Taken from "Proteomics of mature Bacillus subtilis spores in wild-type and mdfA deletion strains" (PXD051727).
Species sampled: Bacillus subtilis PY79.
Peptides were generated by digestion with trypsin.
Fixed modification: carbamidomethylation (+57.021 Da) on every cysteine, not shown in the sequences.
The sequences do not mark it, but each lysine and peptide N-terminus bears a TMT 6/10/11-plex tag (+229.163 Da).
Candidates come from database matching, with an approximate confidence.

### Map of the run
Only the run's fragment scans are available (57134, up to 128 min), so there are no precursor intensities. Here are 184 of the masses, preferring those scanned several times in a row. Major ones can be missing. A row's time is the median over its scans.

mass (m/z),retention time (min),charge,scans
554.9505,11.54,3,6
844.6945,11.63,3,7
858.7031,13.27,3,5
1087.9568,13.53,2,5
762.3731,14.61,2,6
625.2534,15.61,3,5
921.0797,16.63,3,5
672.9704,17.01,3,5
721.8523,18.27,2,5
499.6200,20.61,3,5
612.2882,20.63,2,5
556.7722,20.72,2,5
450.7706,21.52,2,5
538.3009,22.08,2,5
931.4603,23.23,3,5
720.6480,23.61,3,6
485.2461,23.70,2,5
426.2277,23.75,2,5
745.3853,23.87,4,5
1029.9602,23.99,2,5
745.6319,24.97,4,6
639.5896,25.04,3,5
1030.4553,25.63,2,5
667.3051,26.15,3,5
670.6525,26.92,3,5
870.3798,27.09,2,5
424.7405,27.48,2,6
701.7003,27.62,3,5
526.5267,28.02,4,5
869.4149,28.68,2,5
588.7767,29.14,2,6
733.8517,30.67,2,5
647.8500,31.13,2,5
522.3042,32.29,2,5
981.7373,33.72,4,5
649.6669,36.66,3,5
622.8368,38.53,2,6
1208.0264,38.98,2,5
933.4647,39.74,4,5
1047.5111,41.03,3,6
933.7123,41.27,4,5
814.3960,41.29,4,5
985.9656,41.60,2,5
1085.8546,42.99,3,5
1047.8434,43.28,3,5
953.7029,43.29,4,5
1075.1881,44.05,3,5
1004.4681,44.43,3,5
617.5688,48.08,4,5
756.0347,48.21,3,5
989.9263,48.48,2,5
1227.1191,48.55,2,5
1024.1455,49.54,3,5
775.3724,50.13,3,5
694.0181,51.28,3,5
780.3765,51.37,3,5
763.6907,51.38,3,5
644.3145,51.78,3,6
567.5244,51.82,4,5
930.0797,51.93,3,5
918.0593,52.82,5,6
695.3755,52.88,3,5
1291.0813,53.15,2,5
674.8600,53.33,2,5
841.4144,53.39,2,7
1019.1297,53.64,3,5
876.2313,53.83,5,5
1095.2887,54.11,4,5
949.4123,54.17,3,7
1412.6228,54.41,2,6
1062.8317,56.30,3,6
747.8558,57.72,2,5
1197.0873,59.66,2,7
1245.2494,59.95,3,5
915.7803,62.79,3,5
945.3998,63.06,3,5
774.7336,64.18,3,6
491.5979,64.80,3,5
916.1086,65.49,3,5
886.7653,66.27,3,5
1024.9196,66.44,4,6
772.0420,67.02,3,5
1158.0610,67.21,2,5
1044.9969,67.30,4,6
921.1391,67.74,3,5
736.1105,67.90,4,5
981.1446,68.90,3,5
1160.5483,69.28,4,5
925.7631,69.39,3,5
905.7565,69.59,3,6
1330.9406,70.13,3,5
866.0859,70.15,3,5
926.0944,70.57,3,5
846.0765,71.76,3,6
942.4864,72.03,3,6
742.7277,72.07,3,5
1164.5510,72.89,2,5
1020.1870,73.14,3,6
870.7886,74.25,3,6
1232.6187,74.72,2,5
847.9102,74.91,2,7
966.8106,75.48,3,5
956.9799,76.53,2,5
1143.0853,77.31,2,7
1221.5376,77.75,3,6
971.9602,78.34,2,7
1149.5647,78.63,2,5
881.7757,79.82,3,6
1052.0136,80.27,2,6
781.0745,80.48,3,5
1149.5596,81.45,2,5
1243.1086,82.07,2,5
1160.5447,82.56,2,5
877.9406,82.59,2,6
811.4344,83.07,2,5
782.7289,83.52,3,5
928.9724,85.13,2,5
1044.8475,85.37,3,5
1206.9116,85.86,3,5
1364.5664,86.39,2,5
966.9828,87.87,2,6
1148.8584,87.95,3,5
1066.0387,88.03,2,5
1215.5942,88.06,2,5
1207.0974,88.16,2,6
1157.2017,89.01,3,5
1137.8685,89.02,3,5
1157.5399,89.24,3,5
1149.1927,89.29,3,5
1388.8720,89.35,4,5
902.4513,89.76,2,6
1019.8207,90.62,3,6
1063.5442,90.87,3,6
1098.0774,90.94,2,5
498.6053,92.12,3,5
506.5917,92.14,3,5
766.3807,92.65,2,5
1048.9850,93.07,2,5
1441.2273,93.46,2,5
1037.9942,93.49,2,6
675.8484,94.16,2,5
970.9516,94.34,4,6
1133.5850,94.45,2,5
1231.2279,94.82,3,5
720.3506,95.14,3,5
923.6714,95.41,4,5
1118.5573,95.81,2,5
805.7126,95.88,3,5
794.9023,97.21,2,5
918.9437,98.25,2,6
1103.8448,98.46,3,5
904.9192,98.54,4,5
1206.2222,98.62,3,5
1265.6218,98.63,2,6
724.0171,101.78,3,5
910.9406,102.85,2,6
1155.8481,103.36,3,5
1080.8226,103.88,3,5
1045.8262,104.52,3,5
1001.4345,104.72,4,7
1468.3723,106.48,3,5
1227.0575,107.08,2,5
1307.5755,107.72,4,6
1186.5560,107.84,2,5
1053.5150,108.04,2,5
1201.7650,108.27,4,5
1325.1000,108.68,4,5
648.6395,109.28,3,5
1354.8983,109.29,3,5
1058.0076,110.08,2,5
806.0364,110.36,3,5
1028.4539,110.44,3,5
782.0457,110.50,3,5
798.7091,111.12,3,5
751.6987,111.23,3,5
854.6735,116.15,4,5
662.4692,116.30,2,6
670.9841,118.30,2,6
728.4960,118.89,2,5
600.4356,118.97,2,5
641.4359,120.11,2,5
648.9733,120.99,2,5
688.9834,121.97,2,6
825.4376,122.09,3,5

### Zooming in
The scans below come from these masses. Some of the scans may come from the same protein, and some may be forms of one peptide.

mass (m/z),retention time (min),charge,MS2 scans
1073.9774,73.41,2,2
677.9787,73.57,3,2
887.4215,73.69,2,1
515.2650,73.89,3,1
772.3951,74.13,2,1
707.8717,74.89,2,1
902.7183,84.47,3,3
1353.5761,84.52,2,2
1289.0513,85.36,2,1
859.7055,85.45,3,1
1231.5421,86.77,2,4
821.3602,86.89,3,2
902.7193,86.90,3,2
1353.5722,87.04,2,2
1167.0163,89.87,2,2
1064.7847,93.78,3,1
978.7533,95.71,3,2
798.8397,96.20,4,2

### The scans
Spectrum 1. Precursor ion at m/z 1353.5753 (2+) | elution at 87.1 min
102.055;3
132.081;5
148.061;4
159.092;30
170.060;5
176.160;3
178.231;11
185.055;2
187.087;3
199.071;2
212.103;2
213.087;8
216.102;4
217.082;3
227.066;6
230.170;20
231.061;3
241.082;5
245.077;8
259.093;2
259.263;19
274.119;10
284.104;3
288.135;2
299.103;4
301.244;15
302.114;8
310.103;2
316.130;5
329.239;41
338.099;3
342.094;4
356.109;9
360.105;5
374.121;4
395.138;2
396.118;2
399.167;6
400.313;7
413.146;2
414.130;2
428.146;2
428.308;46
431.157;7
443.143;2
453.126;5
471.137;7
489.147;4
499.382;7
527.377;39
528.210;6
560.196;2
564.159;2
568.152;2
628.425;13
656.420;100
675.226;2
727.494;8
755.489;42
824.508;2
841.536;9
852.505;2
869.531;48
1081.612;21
Best match: VVVEVNPDWEEDDEEDWEDE
Reliability: good, 90%
Runners-up: none close
From: Spore coat protein E (cotE, P14016)
Marked peaks:
- E immonium, 102.055
- y_1, 148.061
- W immonium, 159.092
- int NP, 212.103
- int PD, 213.087
- whole tag, 230.170
- int DD, 231.061
- int EE-H2O, 241.082
- y_2-H2O, 245.077
- int EE, 259.093
- int DW-CO, 274.119
- int WE-CO, 288.135
- a_1, 301.244
- int DW, 302.114
- int WE, 316.130
- b_1, 329.239
- int EDD-H2O, 342.094
- int EDD, 360.105
- y_3-H2O, 374.121
- int PDW, 399.167
- a_2, 400.313
- int DWE-H2O, 413.146
- b_2, 428.308
- int DWE, 431.157
- int EEDD, 489.147
- a_3, 499.382
- b_3, 527.377
- int PDWE, 528.210
- y_4-H2O, 560.196
- a_4, 628.425
- b_4, 656.420
- y_5-H2O, 675.226
- a_5, 727.494
- b_5, 755.489
- a_6, 841.536
- b_6-NH3, 852.505
- b_6, 869.531
- b_8, 1081.612

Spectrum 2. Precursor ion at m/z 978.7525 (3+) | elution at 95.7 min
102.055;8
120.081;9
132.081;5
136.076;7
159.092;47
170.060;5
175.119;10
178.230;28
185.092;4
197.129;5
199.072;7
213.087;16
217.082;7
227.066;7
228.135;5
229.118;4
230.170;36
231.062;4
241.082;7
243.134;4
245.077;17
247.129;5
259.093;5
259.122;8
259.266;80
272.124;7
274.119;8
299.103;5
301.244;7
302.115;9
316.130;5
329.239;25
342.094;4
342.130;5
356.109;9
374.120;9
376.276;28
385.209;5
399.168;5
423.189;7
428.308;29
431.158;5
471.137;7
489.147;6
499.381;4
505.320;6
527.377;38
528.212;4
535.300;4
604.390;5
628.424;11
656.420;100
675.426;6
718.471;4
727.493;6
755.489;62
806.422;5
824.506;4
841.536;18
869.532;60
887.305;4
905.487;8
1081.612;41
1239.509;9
Compared with scan 1, this peptide measures about 228.10 Da heavier. The peaks in common include scan 1's b_1, b_2, b_3, b_4, b_5, b_6 and b_8.
Best match: VVVEVNPDWEEDDEEDWEDELD
Reliability: good, 90%
Runners-up: none close
From: Spore coat protein E (cotE, P14016)
Marked peaks:
- E immonium, 102.055
- W immonium, 159.092
- int PD-CO, 185.092
- int PD, 213.087
- int ED-CO, 217.082
- int ED-H2O, 227.066
- y_2-H2O, 229.118
- whole tag, 230.170
- int DD, 231.062
- int EE-H2O, 241.082
- int EL, 243.134
- int ED, 245.077
- y_2, 247.129
- int EE, 259.093
- int DW-CO, 274.119
- a_1, 301.244
- int DW, 302.115
- int WE, 316.130
- b_1, 329.239
- int EED-H2O, 356.109
- int EED, 374.120
- int PDW, 399.168
- b_2, 428.308
- int DWE, 431.158
- int EEDD, 489.147
- a_3, 499.381
- b_3, 527.377
- int PDWE, 528.212
- a_4, 628.424
- b_4, 656.420
- a_5, 727.493
- b_5, 755.489
- a_6, 841.536
- b_6, 869.532
- b_8, 1081.612

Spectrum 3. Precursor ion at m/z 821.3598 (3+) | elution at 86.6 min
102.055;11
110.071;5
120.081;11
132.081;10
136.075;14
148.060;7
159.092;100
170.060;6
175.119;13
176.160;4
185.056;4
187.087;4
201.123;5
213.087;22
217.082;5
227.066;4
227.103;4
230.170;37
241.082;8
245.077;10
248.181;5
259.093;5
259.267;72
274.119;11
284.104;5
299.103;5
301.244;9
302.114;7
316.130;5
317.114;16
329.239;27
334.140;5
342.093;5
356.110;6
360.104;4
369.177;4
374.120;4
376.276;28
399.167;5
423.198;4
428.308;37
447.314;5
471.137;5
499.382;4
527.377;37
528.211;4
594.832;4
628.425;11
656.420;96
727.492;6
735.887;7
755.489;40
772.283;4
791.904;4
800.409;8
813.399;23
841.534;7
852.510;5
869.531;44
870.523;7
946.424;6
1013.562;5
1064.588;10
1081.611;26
Against scan 1, the neutral mass is about 244.08 Da lighter. Recurring here: scan 1's b_1, b_2, b_3, b_4, b_5, b_6, b_8 and y_1.
Best match: VVVEVNPDWEEDDEEDWE
Reliability: firm, 99%
Runners-up: none close
From: Spore coat protein E (cotE, P14016)
Marked peaks:
- E immonium, 102.055
- y_1, 148.060
- W immonium, 159.092
- int PD, 213.087
- int ED-CO, 217.082
- int ED-H2O, 227.066
- whole tag, 230.170
- int EE-H2O, 241.082
- int ED, 245.077
- int EE, 259.093
- int DW-CO, 274.119
- a_1, 301.244
- int DW, 302.114
- y_2-H2O, 316.130
- b_1, 329.239
- y_2, 334.140
- int EDD-H2O, 342.093
- int EED-H2O, 356.110
- int EDD, 360.104
- int EED, 374.120
- int PDW, 399.167
- b_2, 428.308
- a_3, 499.382
- b_3, 527.377
- int PDWE, 528.211
- a_4, 628.425
- b_4, 656.420
- a_5, 727.492
- b_5, 755.489
- int PDWEED, 772.283
- a_6, 841.534
- b_6-NH3, 852.510
- b_6, 869.531
- b_8-NH3, 1064.588
- b_8, 1081.611

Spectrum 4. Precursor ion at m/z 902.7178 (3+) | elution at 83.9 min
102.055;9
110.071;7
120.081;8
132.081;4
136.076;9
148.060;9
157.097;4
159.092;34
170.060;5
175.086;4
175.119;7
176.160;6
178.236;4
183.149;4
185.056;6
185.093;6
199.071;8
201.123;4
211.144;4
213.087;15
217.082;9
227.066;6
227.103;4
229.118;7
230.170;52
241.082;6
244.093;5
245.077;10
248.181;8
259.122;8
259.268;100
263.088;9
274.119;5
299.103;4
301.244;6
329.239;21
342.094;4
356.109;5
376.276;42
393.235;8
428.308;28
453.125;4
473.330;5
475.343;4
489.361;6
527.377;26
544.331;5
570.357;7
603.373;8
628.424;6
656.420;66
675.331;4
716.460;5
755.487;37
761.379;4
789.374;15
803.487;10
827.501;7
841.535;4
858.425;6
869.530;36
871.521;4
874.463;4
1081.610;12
Same neutral mass as scan 1, at another charge, but 3 min earlier. Shared peaks include that scan's b_1, b_2, b_3, b_4, b_5, b_6, b_8 and y_1.
Best match: VVVEVNPDWEEDDEEDWEDE
Reliability: good, 90%
Runners-up: none close
From: Spore coat protein E (cotE, P14016)
Marked peaks:
- E immonium, 102.055
- y_1, 148.060
- W immonium, 159.092
- whole tag, 230.170
- y_2-H2O, 245.077
- y_2, 263.088
- a_1, 301.244
- b_1, 329.239
- b_2, 428.308
- b_3, 527.377
- a_4, 628.424
- b_4, 656.420
- b_5, 755.487
- a_6, 841.535
- b_6, 869.530
- b_8, 1081.610

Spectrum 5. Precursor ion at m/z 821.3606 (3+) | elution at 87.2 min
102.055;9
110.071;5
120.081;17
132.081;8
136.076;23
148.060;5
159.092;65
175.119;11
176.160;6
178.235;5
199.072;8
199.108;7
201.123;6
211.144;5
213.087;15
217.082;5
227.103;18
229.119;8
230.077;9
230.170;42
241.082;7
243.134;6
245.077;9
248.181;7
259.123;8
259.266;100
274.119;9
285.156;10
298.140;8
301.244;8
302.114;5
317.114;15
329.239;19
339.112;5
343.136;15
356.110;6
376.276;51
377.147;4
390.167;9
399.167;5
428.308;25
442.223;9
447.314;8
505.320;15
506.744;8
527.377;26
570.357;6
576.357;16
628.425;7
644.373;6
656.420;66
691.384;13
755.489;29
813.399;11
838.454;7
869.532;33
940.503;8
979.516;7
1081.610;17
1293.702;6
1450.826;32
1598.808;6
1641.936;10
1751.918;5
The same precursor as scan 3. The peaks in common include that scan's b_1, b_2, b_3, b_4, b_5, b_6, b_8 and y_1.
Best match: VVVEVNPDWEEDDEEDWE
Reliability: good, 90%
Runners-up: none close
From: Spore coat protein E (cotE, P14016)
Marked peaks:
- E immonium, 102.055
- y_1, 148.060
- W immonium, 159.092
- whole tag, 230.170
- a_1, 301.244
- b_1, 329.239
- int PDW, 399.167
- b_2, 428.308
- b_3, 527.377
- a_4, 628.425
- b_4, 656.420
- b_5, 755.489
- b_6, 869.532
- b_8, 1081.610

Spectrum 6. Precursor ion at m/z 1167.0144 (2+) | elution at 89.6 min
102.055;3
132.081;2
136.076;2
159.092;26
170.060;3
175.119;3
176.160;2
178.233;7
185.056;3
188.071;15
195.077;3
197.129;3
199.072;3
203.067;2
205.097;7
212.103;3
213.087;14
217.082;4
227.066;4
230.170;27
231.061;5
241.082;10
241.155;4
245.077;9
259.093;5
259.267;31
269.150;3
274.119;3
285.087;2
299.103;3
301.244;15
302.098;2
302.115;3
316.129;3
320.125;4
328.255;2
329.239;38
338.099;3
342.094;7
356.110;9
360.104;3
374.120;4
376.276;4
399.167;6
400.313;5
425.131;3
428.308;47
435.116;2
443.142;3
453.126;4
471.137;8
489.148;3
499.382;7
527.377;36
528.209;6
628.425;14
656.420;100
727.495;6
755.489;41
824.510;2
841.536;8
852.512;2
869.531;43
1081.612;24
Against scan 3, the neutral mass is about 129.04 Da lighter. Shared peaks include scan 3's b_1, b_2, b_3, b_4, b_5, b_6 and b_8. Shifted by that mass: that scan's y_2 to 205.097 (y_1 here).
Best match: VVVEVNPDWEEDDEEDW
Reliability: firm, 99%
Runners-up: none close
From: Spore coat protein E (cotE, P14016)
Marked peaks:
- E immonium, 102.055
- W immonium, 159.092
- int DD-CO, 203.067
- y_1, 205.097
- int NP, 212.103
- int PD, 213.087
- int ED-CO, 217.082
- int ED-H2O, 227.066
- whole tag, 230.170
- int DD, 231.061
- int EE-H2O, 241.082
- int ED, 245.077
- int EE, 259.093
- a_1, 301.244
- y_2-H2O, 302.115
- int WE, 316.129
- y_2, 320.125
- b_1, 329.239
- int EDD-H2O, 342.094
- int EED-H2O, 356.110
- int EDD, 360.104
- int EED, 374.120
- int PDW, 399.167
- a_2, 400.313
- b_2, 428.308
- int EEDD, 489.148
- a_3, 499.382
- b_3, 527.377
- int PDWE, 528.209
- a_4, 628.425
- b_4, 656.420
- a_5, 727.495
- b_5, 755.489
- a_6, 841.536
- b_6-NH3, 852.512
- b_6, 869.531
- b_8, 1081.612

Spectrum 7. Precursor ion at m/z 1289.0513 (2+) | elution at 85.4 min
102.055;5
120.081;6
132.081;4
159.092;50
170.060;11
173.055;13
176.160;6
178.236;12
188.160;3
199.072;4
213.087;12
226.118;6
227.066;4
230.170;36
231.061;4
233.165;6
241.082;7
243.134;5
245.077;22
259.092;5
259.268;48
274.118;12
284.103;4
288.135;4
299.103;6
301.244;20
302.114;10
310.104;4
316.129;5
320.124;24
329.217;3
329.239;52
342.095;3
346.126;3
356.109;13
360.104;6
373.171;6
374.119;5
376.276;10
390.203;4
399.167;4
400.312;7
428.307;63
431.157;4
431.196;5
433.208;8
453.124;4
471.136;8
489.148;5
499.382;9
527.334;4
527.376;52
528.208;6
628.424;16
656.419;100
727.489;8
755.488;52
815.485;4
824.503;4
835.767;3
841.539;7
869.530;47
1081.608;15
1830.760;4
Compared with scan 5, this peptide measures about 115.03 Da heavier. Shared peaks include that scan's b_1, b_2, b_3, b_4, b_5, b_6 and b_8.
Best match: VVVEVNPDWEEDDEEDWED
Reliability: good, 85%
Runners-up: none close
From: Spore coat protein E (cotE, P14016)
Marked peaks:
- E immonium, 102.055
- W immonium, 159.092
- int PD, 213.087
- whole tag, 230.170
- int DD, 231.061
- int EE-H2O, 241.082
- y_2-H2O, 245.077
- int EE, 259.092
- int DW-CO, 274.118
- int WE-CO, 288.135
- a_1, 301.244
- int DW, 302.114
- int WE, 316.129
- b_1, 329.239
- int EDD-H2O, 342.095
- int EED-H2O, 356.109
- int EDD, 360.104
- int EED, 374.119
- int PDW, 399.167
- a_2, 400.312
- b_2, 428.307
- y_3-H2O, 431.157
- int EEDD, 489.148
- a_3, 499.382
- b_3, 527.376
- int PDWE, 528.208
- a_4, 628.424
- b_4, 656.419
- a_5, 727.489
- b_5, 755.488
- a_6, 841.539
- b_6, 869.530
- b_8, 1081.608

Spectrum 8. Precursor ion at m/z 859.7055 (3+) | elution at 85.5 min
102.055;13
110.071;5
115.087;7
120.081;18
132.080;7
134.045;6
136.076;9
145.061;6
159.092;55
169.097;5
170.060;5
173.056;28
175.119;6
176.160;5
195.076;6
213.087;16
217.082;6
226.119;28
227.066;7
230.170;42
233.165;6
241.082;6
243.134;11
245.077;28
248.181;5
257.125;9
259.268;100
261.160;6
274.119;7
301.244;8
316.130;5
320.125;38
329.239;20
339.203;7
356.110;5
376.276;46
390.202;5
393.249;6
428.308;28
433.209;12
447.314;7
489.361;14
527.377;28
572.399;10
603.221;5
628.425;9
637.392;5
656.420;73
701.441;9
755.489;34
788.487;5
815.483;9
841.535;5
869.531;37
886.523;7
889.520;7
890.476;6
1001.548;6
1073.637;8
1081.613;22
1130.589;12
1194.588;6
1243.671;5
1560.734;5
The same neutral mass as scan 7, at another charge and at about the same time. The peaks in common include scan 7's b_1, b_2, b_3, b_4, b_5, b_6 and b_8.
Best match: VVVEVNPDWEEDDEEDWED
Reliability: good, 90%
Runners-up: none close
From: Spore coat protein E (cotE, P14016)
Marked peaks:
- E immonium, 102.055
- y_1, 134.045
- W immonium, 159.092
- whole tag, 230.170
- y_2-H2O, 245.077
- a_1, 301.244
- b_1, 329.239
- b_2, 428.308
- b_3, 527.377
- a_4, 628.425
- b_4, 656.420
- b_5, 755.489
- a_6, 841.535
- b_6, 869.531
- b_8, 1081.613

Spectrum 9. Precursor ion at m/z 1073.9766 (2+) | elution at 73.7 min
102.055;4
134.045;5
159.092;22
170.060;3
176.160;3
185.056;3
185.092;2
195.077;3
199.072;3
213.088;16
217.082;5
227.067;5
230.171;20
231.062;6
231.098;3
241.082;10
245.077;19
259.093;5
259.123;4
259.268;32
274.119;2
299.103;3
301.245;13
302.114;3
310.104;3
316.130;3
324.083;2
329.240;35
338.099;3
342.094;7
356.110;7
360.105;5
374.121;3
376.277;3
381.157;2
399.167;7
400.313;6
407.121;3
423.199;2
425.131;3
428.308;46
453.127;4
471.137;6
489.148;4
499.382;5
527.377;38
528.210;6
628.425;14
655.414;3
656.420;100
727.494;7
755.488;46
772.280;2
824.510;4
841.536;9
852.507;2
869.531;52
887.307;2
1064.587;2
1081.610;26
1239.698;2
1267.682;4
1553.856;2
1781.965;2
Compared with scan 6, the neutral mass is about 186.08 Da lighter. Shared peaks include that scan's b_1, b_2, b_3, b_4, b_5, b_6 and b_8. Shifted by that mass: that scan's y_2 to 134.045 (y_1 here).
Best match: VVVEVNPDWEEDDEED
Reliability: firm, 99%
Runners-up: none close
From: Spore coat protein E (cotE, P14016)
Marked peaks:
- E immonium, 102.055
- y_1, 134.045
- W immonium, 159.092
- int PD-CO, 185.092
- int PD, 213.088
- whole tag, 230.171
- int DD, 231.062
- int EE-CO, 231.098
- int EE-H2O, 241.082
- y_2-H2O, 245.077
- int EE, 259.093
- int DW-CO, 274.119
- a_1, 301.245
- int DW, 302.114
- int WE, 316.130
- b_1, 329.240
- int EDD-H2O, 342.094
- int EDD, 360.105
- y_3-H2O, 374.121
- int PDW, 399.167
- a_2, 400.313
- b_2, 428.308
- y_4-H2O, 489.148
- a_3, 499.382
- b_3, 527.377
- int PDWE, 528.210
- a_4, 628.425
- b_4, 656.420
- a_5, 727.494
- b_5, 755.488
- int PDWEED, 772.280
- a_6, 841.536
- b_6-NH3, 852.507
- b_6, 869.531
- b_8-NH3, 1064.587
- b_8, 1081.610
- a_9, 1239.698
- b_9, 1267.682

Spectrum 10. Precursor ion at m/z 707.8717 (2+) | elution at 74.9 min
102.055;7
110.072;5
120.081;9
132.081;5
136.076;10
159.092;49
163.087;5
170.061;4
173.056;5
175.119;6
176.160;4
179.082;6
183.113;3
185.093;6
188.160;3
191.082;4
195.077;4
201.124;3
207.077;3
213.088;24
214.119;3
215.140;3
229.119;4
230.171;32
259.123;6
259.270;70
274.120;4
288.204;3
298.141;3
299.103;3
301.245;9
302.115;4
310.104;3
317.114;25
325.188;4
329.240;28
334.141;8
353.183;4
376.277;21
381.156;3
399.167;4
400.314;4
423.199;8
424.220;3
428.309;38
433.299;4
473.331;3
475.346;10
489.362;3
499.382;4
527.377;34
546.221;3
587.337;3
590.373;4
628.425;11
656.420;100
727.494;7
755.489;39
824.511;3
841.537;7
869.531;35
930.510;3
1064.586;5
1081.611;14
Relative to scan 9, the neutral mass is about 732.21 Da lighter. The peaks in common include that scan's b_1, b_2, b_3, b_4, b_5, b_6 and b_8.
Best match: VVVEVNPDWE
Reliability: firm, 99%
Runners-up: none close
From: Spore coat protein E (cotE, P14016)
Marked peaks:
- E immonium, 102.055
- W immonium, 159.092
- int PD-CO, 185.093
- int VE-CO, 201.124
- int PD, 213.088
- int VN, 214.119
- int VE, 229.119
- whole tag, 230.171
- int DW-CO, 274.120
- a_1, 301.245
- int DW, 302.115
- b_1, 329.240
- y_2, 334.141
- int PDW, 399.167
- a_2, 400.314
- b_2, 428.309
- a_3, 499.382
- b_3, 527.377
- y_4, 546.221
- a_4, 628.425
- b_4, 656.420
- a_5, 727.494
- b_5, 755.489
- a_6, 841.537
- b_6, 869.531
- b_8-NH3, 1064.586
- b_8, 1081.611

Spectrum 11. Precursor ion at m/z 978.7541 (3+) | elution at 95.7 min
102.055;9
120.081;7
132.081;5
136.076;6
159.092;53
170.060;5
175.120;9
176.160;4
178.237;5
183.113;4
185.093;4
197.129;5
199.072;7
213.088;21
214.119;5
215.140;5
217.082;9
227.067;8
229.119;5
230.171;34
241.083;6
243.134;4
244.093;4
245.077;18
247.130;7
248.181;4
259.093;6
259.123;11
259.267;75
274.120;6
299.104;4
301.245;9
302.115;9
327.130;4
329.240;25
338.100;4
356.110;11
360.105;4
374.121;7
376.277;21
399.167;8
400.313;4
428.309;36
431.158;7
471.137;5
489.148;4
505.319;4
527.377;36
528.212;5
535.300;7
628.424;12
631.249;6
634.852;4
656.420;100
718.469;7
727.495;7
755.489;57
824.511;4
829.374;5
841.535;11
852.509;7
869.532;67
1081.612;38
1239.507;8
Same precursor as scan 2 and at about the same time. Recurring here: scan 2's b_1, b_2, b_3, b_4, b_5, b_6, b_8 and y_2.
Best match: VVVEVNPDWEEDDEEDWEDELD
Reliability: good, 90%
Runners-up: none close
From: Spore coat protein E (cotE, P14016)
Marked peaks:
- E immonium, 102.055
- W immonium, 159.092
- int PD-CO, 185.093
- int PD, 213.088
- int VN, 214.119
- int EL-CO, 215.140
- int ED-CO, 217.082
- int ED-H2O, 227.067
- y_2-H2O, 229.119
- whole tag, 230.171
- int EE-H2O, 241.083
- int EL, 243.134
- int ED, 245.077
- y_2, 247.130
- int EE, 259.093
- int DW-CO, 274.120
- a_1, 301.245
- int DW, 302.115
- int NPD, 327.130
- b_1, 329.240
- int EED-H2O, 356.110
- int EDD, 360.105
- int EED, 374.121
- int PDW, 399.167
- a_2, 400.313
- b_2, 428.309
- int DWE, 431.158
- int EEDD, 489.148
- b_3, 527.377
- int PDWE, 528.212
- a_4, 628.424
- b_4, 656.420
- a_5, 727.495
- b_5, 755.489
- a_6, 841.535
- b_6-NH3, 852.509
- b_6, 869.532
- b_8, 1081.612

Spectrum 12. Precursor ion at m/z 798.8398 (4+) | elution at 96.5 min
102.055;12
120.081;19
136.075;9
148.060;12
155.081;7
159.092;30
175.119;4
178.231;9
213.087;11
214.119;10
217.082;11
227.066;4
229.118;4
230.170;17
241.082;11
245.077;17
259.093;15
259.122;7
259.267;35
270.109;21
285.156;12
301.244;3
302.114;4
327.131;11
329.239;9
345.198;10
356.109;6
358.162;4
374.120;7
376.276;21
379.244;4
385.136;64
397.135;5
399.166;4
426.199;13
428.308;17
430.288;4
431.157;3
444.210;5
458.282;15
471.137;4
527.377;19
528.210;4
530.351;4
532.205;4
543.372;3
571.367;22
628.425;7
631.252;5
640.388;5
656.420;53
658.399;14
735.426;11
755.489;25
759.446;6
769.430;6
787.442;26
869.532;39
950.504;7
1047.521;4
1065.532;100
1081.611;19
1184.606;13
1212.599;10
Against scan 11, the neutral mass is about 258.09 Da heavier. Shared peaks include scan 11's b_1, b_2, b_3, b_4, b_5, b_6 and b_8.
Best match: VVVEVNPDWEEDDEEDWEDELDEE
Reliability: good, 90%
Runners-up: none close
From: Spore coat protein E (cotE, P14016)
Marked peaks:
- E immonium, 102.055
- y_1, 148.060
- W immonium, 159.092
- whole tag, 230.170
- y_2-H2O, 259.093
- a_1, 301.244
- int NPD, 327.131
- b_1, 329.239
- int DEL, 358.162
- y_3-H2O, 374.120
- int PDW, 399.166
- int VNPD, 426.199
- b_2, 428.308
- int DWE, 431.157
- b_3, 527.377
- int PDWE, 528.210
- a_4, 628.425
- b_4, 656.420
- b_5, 755.489
- b_6, 869.532
- b_8, 1081.611

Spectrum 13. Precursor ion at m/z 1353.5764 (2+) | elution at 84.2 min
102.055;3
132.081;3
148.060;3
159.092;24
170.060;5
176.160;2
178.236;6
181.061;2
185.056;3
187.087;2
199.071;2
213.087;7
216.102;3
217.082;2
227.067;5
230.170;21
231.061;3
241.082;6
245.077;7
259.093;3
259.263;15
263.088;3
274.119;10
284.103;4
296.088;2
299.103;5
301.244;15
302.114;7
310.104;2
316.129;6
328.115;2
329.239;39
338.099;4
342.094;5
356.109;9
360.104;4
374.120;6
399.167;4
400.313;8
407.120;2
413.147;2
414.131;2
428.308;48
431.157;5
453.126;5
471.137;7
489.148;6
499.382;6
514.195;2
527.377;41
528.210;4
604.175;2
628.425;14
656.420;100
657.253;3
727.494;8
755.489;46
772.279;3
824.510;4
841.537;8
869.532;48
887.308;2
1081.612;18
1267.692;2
Same precursor as scan 1, but 3 min earlier. Recurring here: scan 1's b_1, b_2, b_3, b_4, b_5, b_6, b_8 and y_1.
Best match: VVVEVNPDWEEDDEEDWEDE
Reliability: firm, 99%
Runners-up: none close
From: Spore coat protein E (cotE, P14016)
Marked peaks:
- E immonium, 102.055
- y_1, 148.060
- W immonium, 159.092
- int PD, 213.087
- whole tag, 230.170
- int DD, 231.061
- int EE-H2O, 241.082
- y_2-H2O, 245.077
- int EE, 259.093
- y_2, 263.088
- int DW-CO, 274.119
- a_1, 301.244
- int DW, 302.114
- int WE, 316.129
- b_1, 329.239
- int EDD-H2O, 342.094
- int EDD, 360.104
- y_3-H2O, 374.120
- int PDW, 399.167
- a_2, 400.313
- int DWE-H2O, 413.147
- b_2, 428.308
- int DWE, 431.157
- int EEDD, 489.148
- a_3, 499.382
- b_3, 527.377
- int PDWE, 528.210
- a_4, 628.425
- b_4, 656.420
- int PDWEE, 657.253
- a_5, 727.494
- b_5, 755.489
- int PDWEED, 772.279
- a_6, 841.537
- b_6, 869.532
- b_8, 1081.612
- b_9, 1267.692

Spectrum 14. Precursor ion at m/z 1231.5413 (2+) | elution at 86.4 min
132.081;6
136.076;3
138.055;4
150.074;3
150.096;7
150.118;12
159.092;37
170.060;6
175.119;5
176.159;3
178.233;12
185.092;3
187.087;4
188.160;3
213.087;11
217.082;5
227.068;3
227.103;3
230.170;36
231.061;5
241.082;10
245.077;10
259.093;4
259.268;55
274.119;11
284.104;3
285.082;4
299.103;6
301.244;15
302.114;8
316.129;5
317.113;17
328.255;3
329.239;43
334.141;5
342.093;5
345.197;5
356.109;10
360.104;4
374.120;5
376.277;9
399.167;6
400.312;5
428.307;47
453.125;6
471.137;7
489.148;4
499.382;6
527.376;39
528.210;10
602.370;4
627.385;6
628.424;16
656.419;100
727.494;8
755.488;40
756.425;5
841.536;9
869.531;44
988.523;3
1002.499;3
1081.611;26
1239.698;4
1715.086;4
Same neutral mass as scan 5, in a different charge state. Shared peaks include that scan's b_1, b_2, b_3, b_4, b_5, b_6 and b_8.
Best match: VVVEVNPDWEEDDEEDWE
Reliability: good, 90%
Runners-up: none close
From: Spore coat protein E (cotE, P14016)
Marked peaks:
- W immonium, 159.092
- int PD-CO, 185.092
- int PD, 213.087
- int ED-CO, 217.082
- int ED-H2O, 227.068
- whole tag, 230.170
- int DD, 231.061
- int EE-H2O, 241.082
- int ED, 245.077
- int EE, 259.093
- int DW-CO, 274.119
- a_1, 301.244
- int DW, 302.114
- y_2-H2O, 316.129
- b_1, 329.239
- y_2, 334.141
- int EDD-H2O, 342.093
- int EED-H2O, 356.109
- int EDD, 360.104
- int EED, 374.120
- int PDW, 399.167
- a_2, 400.312
- b_2, 428.307
- int EEDD, 489.148
- a_3, 499.382
- b_3, 527.376
- int PDWE, 528.210
- a_4, 628.424
- b_4, 656.419
- a_5, 727.494
- b_5, 755.488
- a_6, 841.536
- b_6, 869.531
- b_8, 1081.611

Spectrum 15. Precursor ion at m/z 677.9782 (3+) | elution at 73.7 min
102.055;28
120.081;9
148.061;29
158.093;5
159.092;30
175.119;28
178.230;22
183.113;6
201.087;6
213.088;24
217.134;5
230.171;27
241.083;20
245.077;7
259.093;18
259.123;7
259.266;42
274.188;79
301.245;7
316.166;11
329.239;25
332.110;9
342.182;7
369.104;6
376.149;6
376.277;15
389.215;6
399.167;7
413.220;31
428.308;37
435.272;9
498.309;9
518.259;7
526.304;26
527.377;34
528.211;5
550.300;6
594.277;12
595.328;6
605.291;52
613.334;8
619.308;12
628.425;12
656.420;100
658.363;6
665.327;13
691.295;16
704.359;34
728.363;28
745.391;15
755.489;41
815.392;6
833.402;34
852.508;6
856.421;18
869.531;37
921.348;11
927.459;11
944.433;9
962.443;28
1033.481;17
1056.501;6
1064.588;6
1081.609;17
Against scan 9, the neutral mass is about 115.03 Da lighter. The peaks in common include scan 9's b_1, b_2, b_3, b_4, b_5, b_6 and b_8.
Best match: VVVEVNPDWEEDDEE
Reliability: firm, 99%
Runners-up: none close
From: Spore coat protein E (cotE, P14016)
Marked peaks:
- E immonium, 102.055
- y_1, 148.061
- W immonium, 159.092
- whole tag, 230.171
- y_2-H2O, 259.093
- a_1, 301.245
- b_1, 329.239
- int PDW, 399.167
- b_2, 428.308
- b_3, 527.377
- int PDWE, 528.211
- a_4, 628.425
- b_4, 656.420
- b_5, 755.489
- b_6-NH3, 852.508
- b_6, 869.531
- b_8-NH3, 1064.588
- b_8, 1081.609

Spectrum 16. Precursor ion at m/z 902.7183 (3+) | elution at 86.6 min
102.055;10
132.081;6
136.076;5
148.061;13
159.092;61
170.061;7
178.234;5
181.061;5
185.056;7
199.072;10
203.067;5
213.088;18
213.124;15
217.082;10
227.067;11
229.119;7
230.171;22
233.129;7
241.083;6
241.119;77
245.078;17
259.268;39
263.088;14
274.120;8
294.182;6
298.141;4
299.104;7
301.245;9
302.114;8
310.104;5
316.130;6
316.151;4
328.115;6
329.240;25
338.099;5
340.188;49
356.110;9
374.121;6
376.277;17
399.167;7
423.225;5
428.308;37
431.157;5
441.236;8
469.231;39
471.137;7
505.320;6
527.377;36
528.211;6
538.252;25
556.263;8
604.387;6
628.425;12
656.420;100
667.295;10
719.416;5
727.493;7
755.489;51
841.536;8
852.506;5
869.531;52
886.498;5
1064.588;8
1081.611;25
The same precursor as scan 4, but 3 min later. Shared peaks include that scan's b_2, b_3, b_4, b_5, b_6, b_8, y_1 and y_2.
Best match: VVVEVNPDWEEDDEEDWEDE
Reliability: good, 90%
Runners-up: none close
From: Spore coat protein E (cotE, P14016)
Marked peaks:
- E immonium, 102.055
- y_1, 148.061
- W immonium, 159.092
- int PD, 213.088
- int VE, 229.119
- whole tag, 230.171
- y_2-H2O, 245.078
- y_2, 263.088
- int DW-CO, 274.120
- a_1, 301.245
- int DW, 302.114
- int WE, 316.130
- b_1, 329.240
- y_3-H2O, 374.121
- int PDW, 399.167
- b_2, 428.308
- int DWE, 431.157
- b_3, 527.377
- int PDWE, 528.211
- a_4, 628.425
- b_4, 656.420
- a_5, 727.493
- b_5, 755.489
- a_6, 841.536
- b_6-NH3, 852.506
- b_6, 869.531
- b_8-NH3, 1064.588
- b_8, 1081.611

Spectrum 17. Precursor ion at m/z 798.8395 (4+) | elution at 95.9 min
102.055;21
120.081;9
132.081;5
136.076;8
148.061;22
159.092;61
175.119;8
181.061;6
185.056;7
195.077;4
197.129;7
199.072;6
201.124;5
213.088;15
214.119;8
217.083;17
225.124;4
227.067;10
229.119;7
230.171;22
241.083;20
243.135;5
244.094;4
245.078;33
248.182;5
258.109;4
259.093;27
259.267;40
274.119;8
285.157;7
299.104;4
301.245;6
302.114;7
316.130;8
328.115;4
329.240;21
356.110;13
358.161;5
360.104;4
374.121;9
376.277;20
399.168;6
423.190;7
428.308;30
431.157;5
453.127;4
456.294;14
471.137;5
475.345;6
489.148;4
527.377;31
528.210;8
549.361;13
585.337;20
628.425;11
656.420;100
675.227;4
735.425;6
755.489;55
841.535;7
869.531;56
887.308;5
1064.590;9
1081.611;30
Same precursor as scan 12. The peaks in common include scan 12's b_1, b_2, b_3, b_4, b_5, b_6, b_8 and y_1.
Best match: VVVEVNPDWEEDDEEDWEDELDEE
Reliability: good, 90%
Runners-up: none close
From: Spore coat protein E (cotE, P14016)
Marked peaks:
- E immonium, 102.055
- y_1, 148.061
- W immonium, 159.092
- int VE-CO, 201.124
- int PD, 213.088
- int VN, 214.119
- int ED-CO, 217.083
- int EL-H2O, 225.124
- int ED-H2O, 227.067
- int VE, 229.119
- whole tag, 230.171
- int EL, 243.135
- int ED, 245.078
- y_2-H2O, 259.093
- int DW-CO, 274.119
- a_1, 301.245
- int DW, 302.114
- int WE, 316.130
- b_1, 329.240
- int DEL, 358.161
- int EDD, 360.104
- y_3-H2O, 374.121
- int PDW, 399.168
- b_2, 428.308
- int DWE, 431.157
- int EEDD, 489.148
- b_3, 527.377
- int PDWE, 528.210
- a_4, 628.425
- b_4, 656.420
- b_5, 755.489
- a_6, 841.535
- b_6, 869.531
- b_8-NH3, 1064.590
- b_8, 1081.611

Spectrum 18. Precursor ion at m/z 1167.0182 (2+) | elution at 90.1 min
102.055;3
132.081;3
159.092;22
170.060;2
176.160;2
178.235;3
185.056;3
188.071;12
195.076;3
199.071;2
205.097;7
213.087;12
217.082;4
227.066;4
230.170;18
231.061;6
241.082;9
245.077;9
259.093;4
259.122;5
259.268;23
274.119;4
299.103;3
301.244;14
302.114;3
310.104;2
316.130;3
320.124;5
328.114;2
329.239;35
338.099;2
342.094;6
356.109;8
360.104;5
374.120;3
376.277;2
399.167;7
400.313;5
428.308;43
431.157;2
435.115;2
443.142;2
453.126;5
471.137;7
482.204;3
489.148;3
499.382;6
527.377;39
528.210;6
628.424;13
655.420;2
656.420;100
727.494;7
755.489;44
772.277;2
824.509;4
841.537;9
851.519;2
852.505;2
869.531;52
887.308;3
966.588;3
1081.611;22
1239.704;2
Same precursor as scan 6. Shared peaks include that scan's b_2, b_3, b_4, b_5, b_6, b_8, y_1 and y_2.
Best match: VVVEVNPDWEEDDEEDW
Reliability: firm, 99%
Runners-up: none close
From: Spore coat protein E (cotE, P14016)
Marked peaks:
- E immonium, 102.055
- W immonium, 159.092
- y_1, 205.097
- int PD, 213.087
- int ED-CO, 217.082
- int ED-H2O, 227.066
- whole tag, 230.170
- int DD, 231.061
- int EE-H2O, 241.082
- int ED, 245.077
- int EE, 259.093
- a_1, 301.244
- y_2-H2O, 302.114
- int WE, 316.130
- y_2, 320.124
- b_1, 329.239
- int EDD-H2O, 342.094
- int EED-H2O, 356.109
- int EDD, 360.104
- int EED, 374.120
- int PDW, 399.167
- a_2, 400.313
- b_2, 428.308
- y_3-H2O, 431.157
- int EEDD, 489.148
- a_3, 499.382
- b_3, 527.377
- int PDWE, 528.210
- a_4, 628.424
- b_4, 656.420
- a_5, 727.494
- b_5, 755.489
- int PDWEED, 772.277
- a_6, 841.537
- b_6-H2O, 851.519
- b_6-NH3, 852.505
- b_6, 869.531
- b_7, 966.588
- b_8, 1081.611

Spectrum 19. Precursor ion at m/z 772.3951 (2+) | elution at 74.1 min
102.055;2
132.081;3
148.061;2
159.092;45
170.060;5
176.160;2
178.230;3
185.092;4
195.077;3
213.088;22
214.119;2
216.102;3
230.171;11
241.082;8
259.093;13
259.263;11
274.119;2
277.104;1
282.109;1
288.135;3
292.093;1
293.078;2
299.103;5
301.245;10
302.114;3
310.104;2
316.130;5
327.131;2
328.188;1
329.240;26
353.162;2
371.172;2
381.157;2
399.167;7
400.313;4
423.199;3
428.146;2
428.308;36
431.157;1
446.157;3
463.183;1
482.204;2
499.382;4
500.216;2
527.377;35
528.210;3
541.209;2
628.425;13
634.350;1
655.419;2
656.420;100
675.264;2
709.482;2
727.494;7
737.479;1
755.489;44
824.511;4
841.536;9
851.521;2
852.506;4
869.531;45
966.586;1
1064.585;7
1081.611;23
Against scan 10, this peptide measures about 129.05 Da heavier. Shared peaks include that scan's b_1, b_2, b_3, b_4, b_5, b_6 and b_8. Shifted by that mass: that scan's y_2 to 463.183 (y_3 here), y_4 to 675.264 (y_5 here).
Best match: VVVEVNPDWEE
Reliability: firm, 99%
Runners-up: none close
From: Spore coat protein E (cotE, P14016)
Marked peaks:
- E immonium, 102.055
- y_1, 148.061
- W immonium, 159.092
- int PD-CO, 185.092
- int PD, 213.088
- int VN, 214.119
- whole tag, 230.171
- y_2-H2O, 259.093
- int DW-CO, 274.119
- y_2, 277.104
- int WE-CO, 288.135
- a_1, 301.245
- int DW, 302.114
- int WE, 316.130
- int NPD, 327.131
- int VVE, 328.188
- b_1, 329.240
- int PDW, 399.167
- a_2, 400.313
- b_2, 428.308
- int DWE, 431.157
- y_3, 463.183
- a_3, 499.382
- b_3, 527.377
- int PDWE, 528.210
- a_4, 628.425
- b_4, 656.420
- y_5, 675.264
- a_5, 727.494
- b_5-H2O, 737.479
- b_5, 755.489
- a_6, 841.536
- b_6-H2O, 851.521
- b_6-NH3, 852.506
- b_6, 869.531
- b_7, 966.586
- b_8-NH3, 1064.585
- b_8, 1081.611

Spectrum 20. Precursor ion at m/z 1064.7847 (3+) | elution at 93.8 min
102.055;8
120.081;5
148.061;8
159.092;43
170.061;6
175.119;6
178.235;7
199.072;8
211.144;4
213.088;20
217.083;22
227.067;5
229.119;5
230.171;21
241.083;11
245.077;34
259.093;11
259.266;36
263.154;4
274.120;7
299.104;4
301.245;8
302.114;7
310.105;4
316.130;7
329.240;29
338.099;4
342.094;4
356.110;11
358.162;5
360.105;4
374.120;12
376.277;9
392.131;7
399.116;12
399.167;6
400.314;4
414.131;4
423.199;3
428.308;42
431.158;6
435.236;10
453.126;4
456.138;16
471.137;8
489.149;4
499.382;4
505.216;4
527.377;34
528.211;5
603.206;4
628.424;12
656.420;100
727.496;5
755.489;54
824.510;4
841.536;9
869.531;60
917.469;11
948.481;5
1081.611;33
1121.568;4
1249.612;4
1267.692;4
Same neutral mass as scan 12, at another charge, but 3 min earlier. Shared peaks include that scan's b_1, b_2, b_3, b_4, b_5, b_6, b_8 and y_1.
Best match: VVVEVNPDWEEDDEEDWEDELDEE
Reliability: good, 90%
Runners-up: none close
From: Spore coat protein E (cotE, P14016)
Marked peaks:
- E immonium, 102.055
- y_1, 148.061
- W immonium, 159.092
- int PD, 213.088
- int ED-CO, 217.083
- int ED-H2O, 227.067
- int VE, 229.119
- whole tag, 230.171
- int ED, 245.077
- y_2-H2O, 259.093
- int DW-CO, 274.120
- a_1, 301.245
- int DW, 302.114
- int WE, 316.130
- b_1, 329.240
- int EDD-H2O, 342.094
- int DEL, 358.162
- int EDD, 360.105
- y_3-H2O, 374.120
- y_3, 392.131
- int PDW, 399.167
- a_2, 400.314
- b_2, 428.308
- int DWE, 431.158
- int EEDD, 489.149
- a_3, 499.382
- y_4, 505.216
- b_3, 527.377
- int PDWE, 528.211
- a_4, 628.424
- b_4, 656.420
- a_5, 727.496
- b_5, 755.489
- a_6, 841.536
- b_6, 869.531
- b_8, 1081.611
- b_9, 1267.692

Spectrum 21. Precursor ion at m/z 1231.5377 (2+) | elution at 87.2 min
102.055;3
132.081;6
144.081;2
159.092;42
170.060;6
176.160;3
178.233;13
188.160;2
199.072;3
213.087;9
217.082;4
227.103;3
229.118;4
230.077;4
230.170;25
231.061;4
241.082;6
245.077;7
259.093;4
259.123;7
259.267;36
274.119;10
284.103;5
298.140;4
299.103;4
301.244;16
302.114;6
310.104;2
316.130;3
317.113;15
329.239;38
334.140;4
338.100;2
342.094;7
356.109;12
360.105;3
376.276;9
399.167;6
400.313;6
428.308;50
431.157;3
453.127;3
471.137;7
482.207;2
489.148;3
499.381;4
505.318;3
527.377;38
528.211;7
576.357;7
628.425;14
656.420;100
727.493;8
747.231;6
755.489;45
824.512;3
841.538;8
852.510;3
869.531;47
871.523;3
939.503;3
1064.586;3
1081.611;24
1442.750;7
The same neutral mass as scan 5, at another charge and at about the same time. The peaks in common include scan 5's b_1, b_2, b_3, b_4, b_5, b_6 and b_8.
Best match: VVVEVNPDWEEDDEEDWE
Reliability: good, 90%
Runners-up: none close
From: Spore coat protein E (cotE, P14016)
Marked peaks:
- E immonium, 102.055
- W immonium, 159.092
- int PD, 213.087
- int ED-CO, 217.082
- int VE, 229.118
- whole tag, 230.170
- int DD, 231.061
- int EE-H2O, 241.082
- int ED, 245.077
- int EE, 259.093
- int DW-CO, 274.119
- a_1, 301.244
- int DW, 302.114
- y_2-H2O, 316.130
- b_1, 329.239
- y_2, 334.140
- int EDD-H2O, 342.094
- int EDD, 360.105
- int PDW, 399.167
- a_2, 400.313
- b_2, 428.308
- y_3-H2O, 431.157
- int EEDD, 489.148
- a_3, 499.381
- b_3, 527.377
- int PDWE, 528.211
- a_4, 628.425
- b_4, 656.420
- a_5, 727.493
- b_5, 755.489
- a_6, 841.538
- b_6-NH3, 852.510
- b_6, 869.531
- b_8-NH3, 1064.586
- b_8, 1081.611

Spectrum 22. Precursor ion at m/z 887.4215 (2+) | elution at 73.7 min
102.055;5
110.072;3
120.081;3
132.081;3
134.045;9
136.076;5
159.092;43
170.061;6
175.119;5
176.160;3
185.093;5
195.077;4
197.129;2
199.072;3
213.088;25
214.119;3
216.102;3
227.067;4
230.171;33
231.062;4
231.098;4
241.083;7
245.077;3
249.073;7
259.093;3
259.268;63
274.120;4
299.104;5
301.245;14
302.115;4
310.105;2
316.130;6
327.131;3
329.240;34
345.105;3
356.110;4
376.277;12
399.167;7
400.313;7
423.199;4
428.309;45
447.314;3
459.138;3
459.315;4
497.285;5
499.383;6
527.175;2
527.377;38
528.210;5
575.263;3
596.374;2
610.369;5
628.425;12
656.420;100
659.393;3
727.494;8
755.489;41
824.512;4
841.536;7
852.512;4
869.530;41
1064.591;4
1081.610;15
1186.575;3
Relative to scan 19, the neutral mass is about 230.05 Da heavier. The peaks in common include that scan's b_1, b_2, b_3, b_4, b_5, b_6 and b_8.
Best match: VVVEVNPDWEEDD
Reliability: firm, 99%
Runners-up: none close
From: Spore coat protein E (cotE, P14016)
Marked peaks:
- E immonium, 102.055
- y_1, 134.045
- W immonium, 159.092
- int PD-CO, 185.093
- int PD, 213.088
- int VN, 214.119
- int ED-H2O, 227.067
- whole tag, 230.171
- y_2-H2O, 231.062
- int EE-CO, 231.098
- int EE-H2O, 241.083
- int ED, 245.077
- y_2, 249.073
- int EE, 259.093
- int DW-CO, 274.120
- a_1, 301.245
- int DW, 302.115
- int WE, 316.130
- int NPD, 327.131
- b_1, 329.240
- int PDW, 399.167
- a_2, 400.313
- b_2, 428.309
- a_3, 499.383
- b_3, 527.377
- int PDWE, 528.210
- a_4, 628.425
- b_4, 656.420
- a_5, 727.494
- b_5, 755.489
- a_6, 841.536
- b_6-NH3, 852.512
- b_6, 869.530
- b_8-NH3, 1064.591
- b_8, 1081.610

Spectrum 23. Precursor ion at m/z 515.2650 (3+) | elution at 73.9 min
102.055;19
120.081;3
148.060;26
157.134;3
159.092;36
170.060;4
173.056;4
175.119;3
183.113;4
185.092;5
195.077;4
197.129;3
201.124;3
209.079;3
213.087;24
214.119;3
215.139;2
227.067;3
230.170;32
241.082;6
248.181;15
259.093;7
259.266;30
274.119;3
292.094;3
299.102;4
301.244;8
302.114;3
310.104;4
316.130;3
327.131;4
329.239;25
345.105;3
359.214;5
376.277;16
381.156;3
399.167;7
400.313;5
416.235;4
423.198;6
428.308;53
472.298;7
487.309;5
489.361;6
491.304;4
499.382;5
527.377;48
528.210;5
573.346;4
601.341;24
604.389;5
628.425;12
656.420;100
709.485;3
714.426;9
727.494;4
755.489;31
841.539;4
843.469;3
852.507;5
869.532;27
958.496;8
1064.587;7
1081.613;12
The same neutral mass as scan 19, at another charge and at about the same time. Recurring here: that scan's b_1, b_2, b_3, b_4, b_5, b_6, b_8 and y_1.
Best match: VVVEVNPDWEE
Reliability: firm, 99%
Runners-up: none close
From: Spore coat protein E (cotE, P14016)
Marked peaks:
- E immonium, 102.055
- y_1, 148.060
- W immonium, 159.092
- int PD-CO, 185.092
- int PD, 213.087
- int VN, 214.119
- whole tag, 230.170
- y_2-H2O, 259.093
- int DW-CO, 274.119
- a_1, 301.244
- int DW, 302.114
- int WE, 316.130
- int NPD, 327.131
- b_1, 329.239
- int PDW, 399.167
- a_2, 400.313
- b_2, 428.308
- a_3, 499.382
- b_3, 527.377
- int PDWE, 528.210
- a_4, 628.425
- b_4, 656.420
- a_5, 727.494
- b_5, 755.489
- a_6, 841.539
- b_6-NH3, 852.507
- b_6, 869.532
- b_8-NH3, 1064.587
- b_8, 1081.613

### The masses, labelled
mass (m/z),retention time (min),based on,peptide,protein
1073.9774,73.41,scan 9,VVVEVNPDWEEDDEED,cotE
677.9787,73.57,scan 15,VVVEVNPDWEEDDEE,cotE
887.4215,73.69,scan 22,VVVEVNPDWEEDD,cotE
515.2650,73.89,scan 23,VVVEVNPDWEE,cotE
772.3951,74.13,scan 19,VVVEVNPDWEE,cotE
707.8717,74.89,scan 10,VVVEVNPDWE,cotE
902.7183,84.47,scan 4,VVVEVNPDWEEDDEEDWEDE,cotE
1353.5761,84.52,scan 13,VVVEVNPDWEEDDEEDWEDE,cotE
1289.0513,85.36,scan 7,VVVEVNPDWEEDDEEDWED,cotE
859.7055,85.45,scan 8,VVVEVNPDWEEDDEEDWED,cotE
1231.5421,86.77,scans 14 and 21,VVVEVNPDWEEDDEEDWE,cotE
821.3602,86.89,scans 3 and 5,VVVEVNPDWEEDDEEDWE,cotE
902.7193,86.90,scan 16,VVVEVNPDWEEDDEEDWEDE,cotE
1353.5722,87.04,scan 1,VVVEVNPDWEEDDEEDWEDE,cotE
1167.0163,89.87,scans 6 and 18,VVVEVNPDWEEDDEEDW,cotE
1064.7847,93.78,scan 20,VVVEVNPDWEEDDEEDWEDELDEE,cotE
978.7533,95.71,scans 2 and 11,VVVEVNPDWEEDDEEDWEDELD,cotE
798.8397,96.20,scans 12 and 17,VVVEVNPDWEEDDEEDWEDELDEE,cotE

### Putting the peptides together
- Scans 1, 2, 3, 4, 5, 6, 7, 8, 9, 10, 11, 12, 13, 14, 15, 16, 17, 18, 19, 20, 21, 22 and 23: 11 peptides of Spore coat protein E (cotE, P14016). These scans cover residues 143-166 of its 181 residues.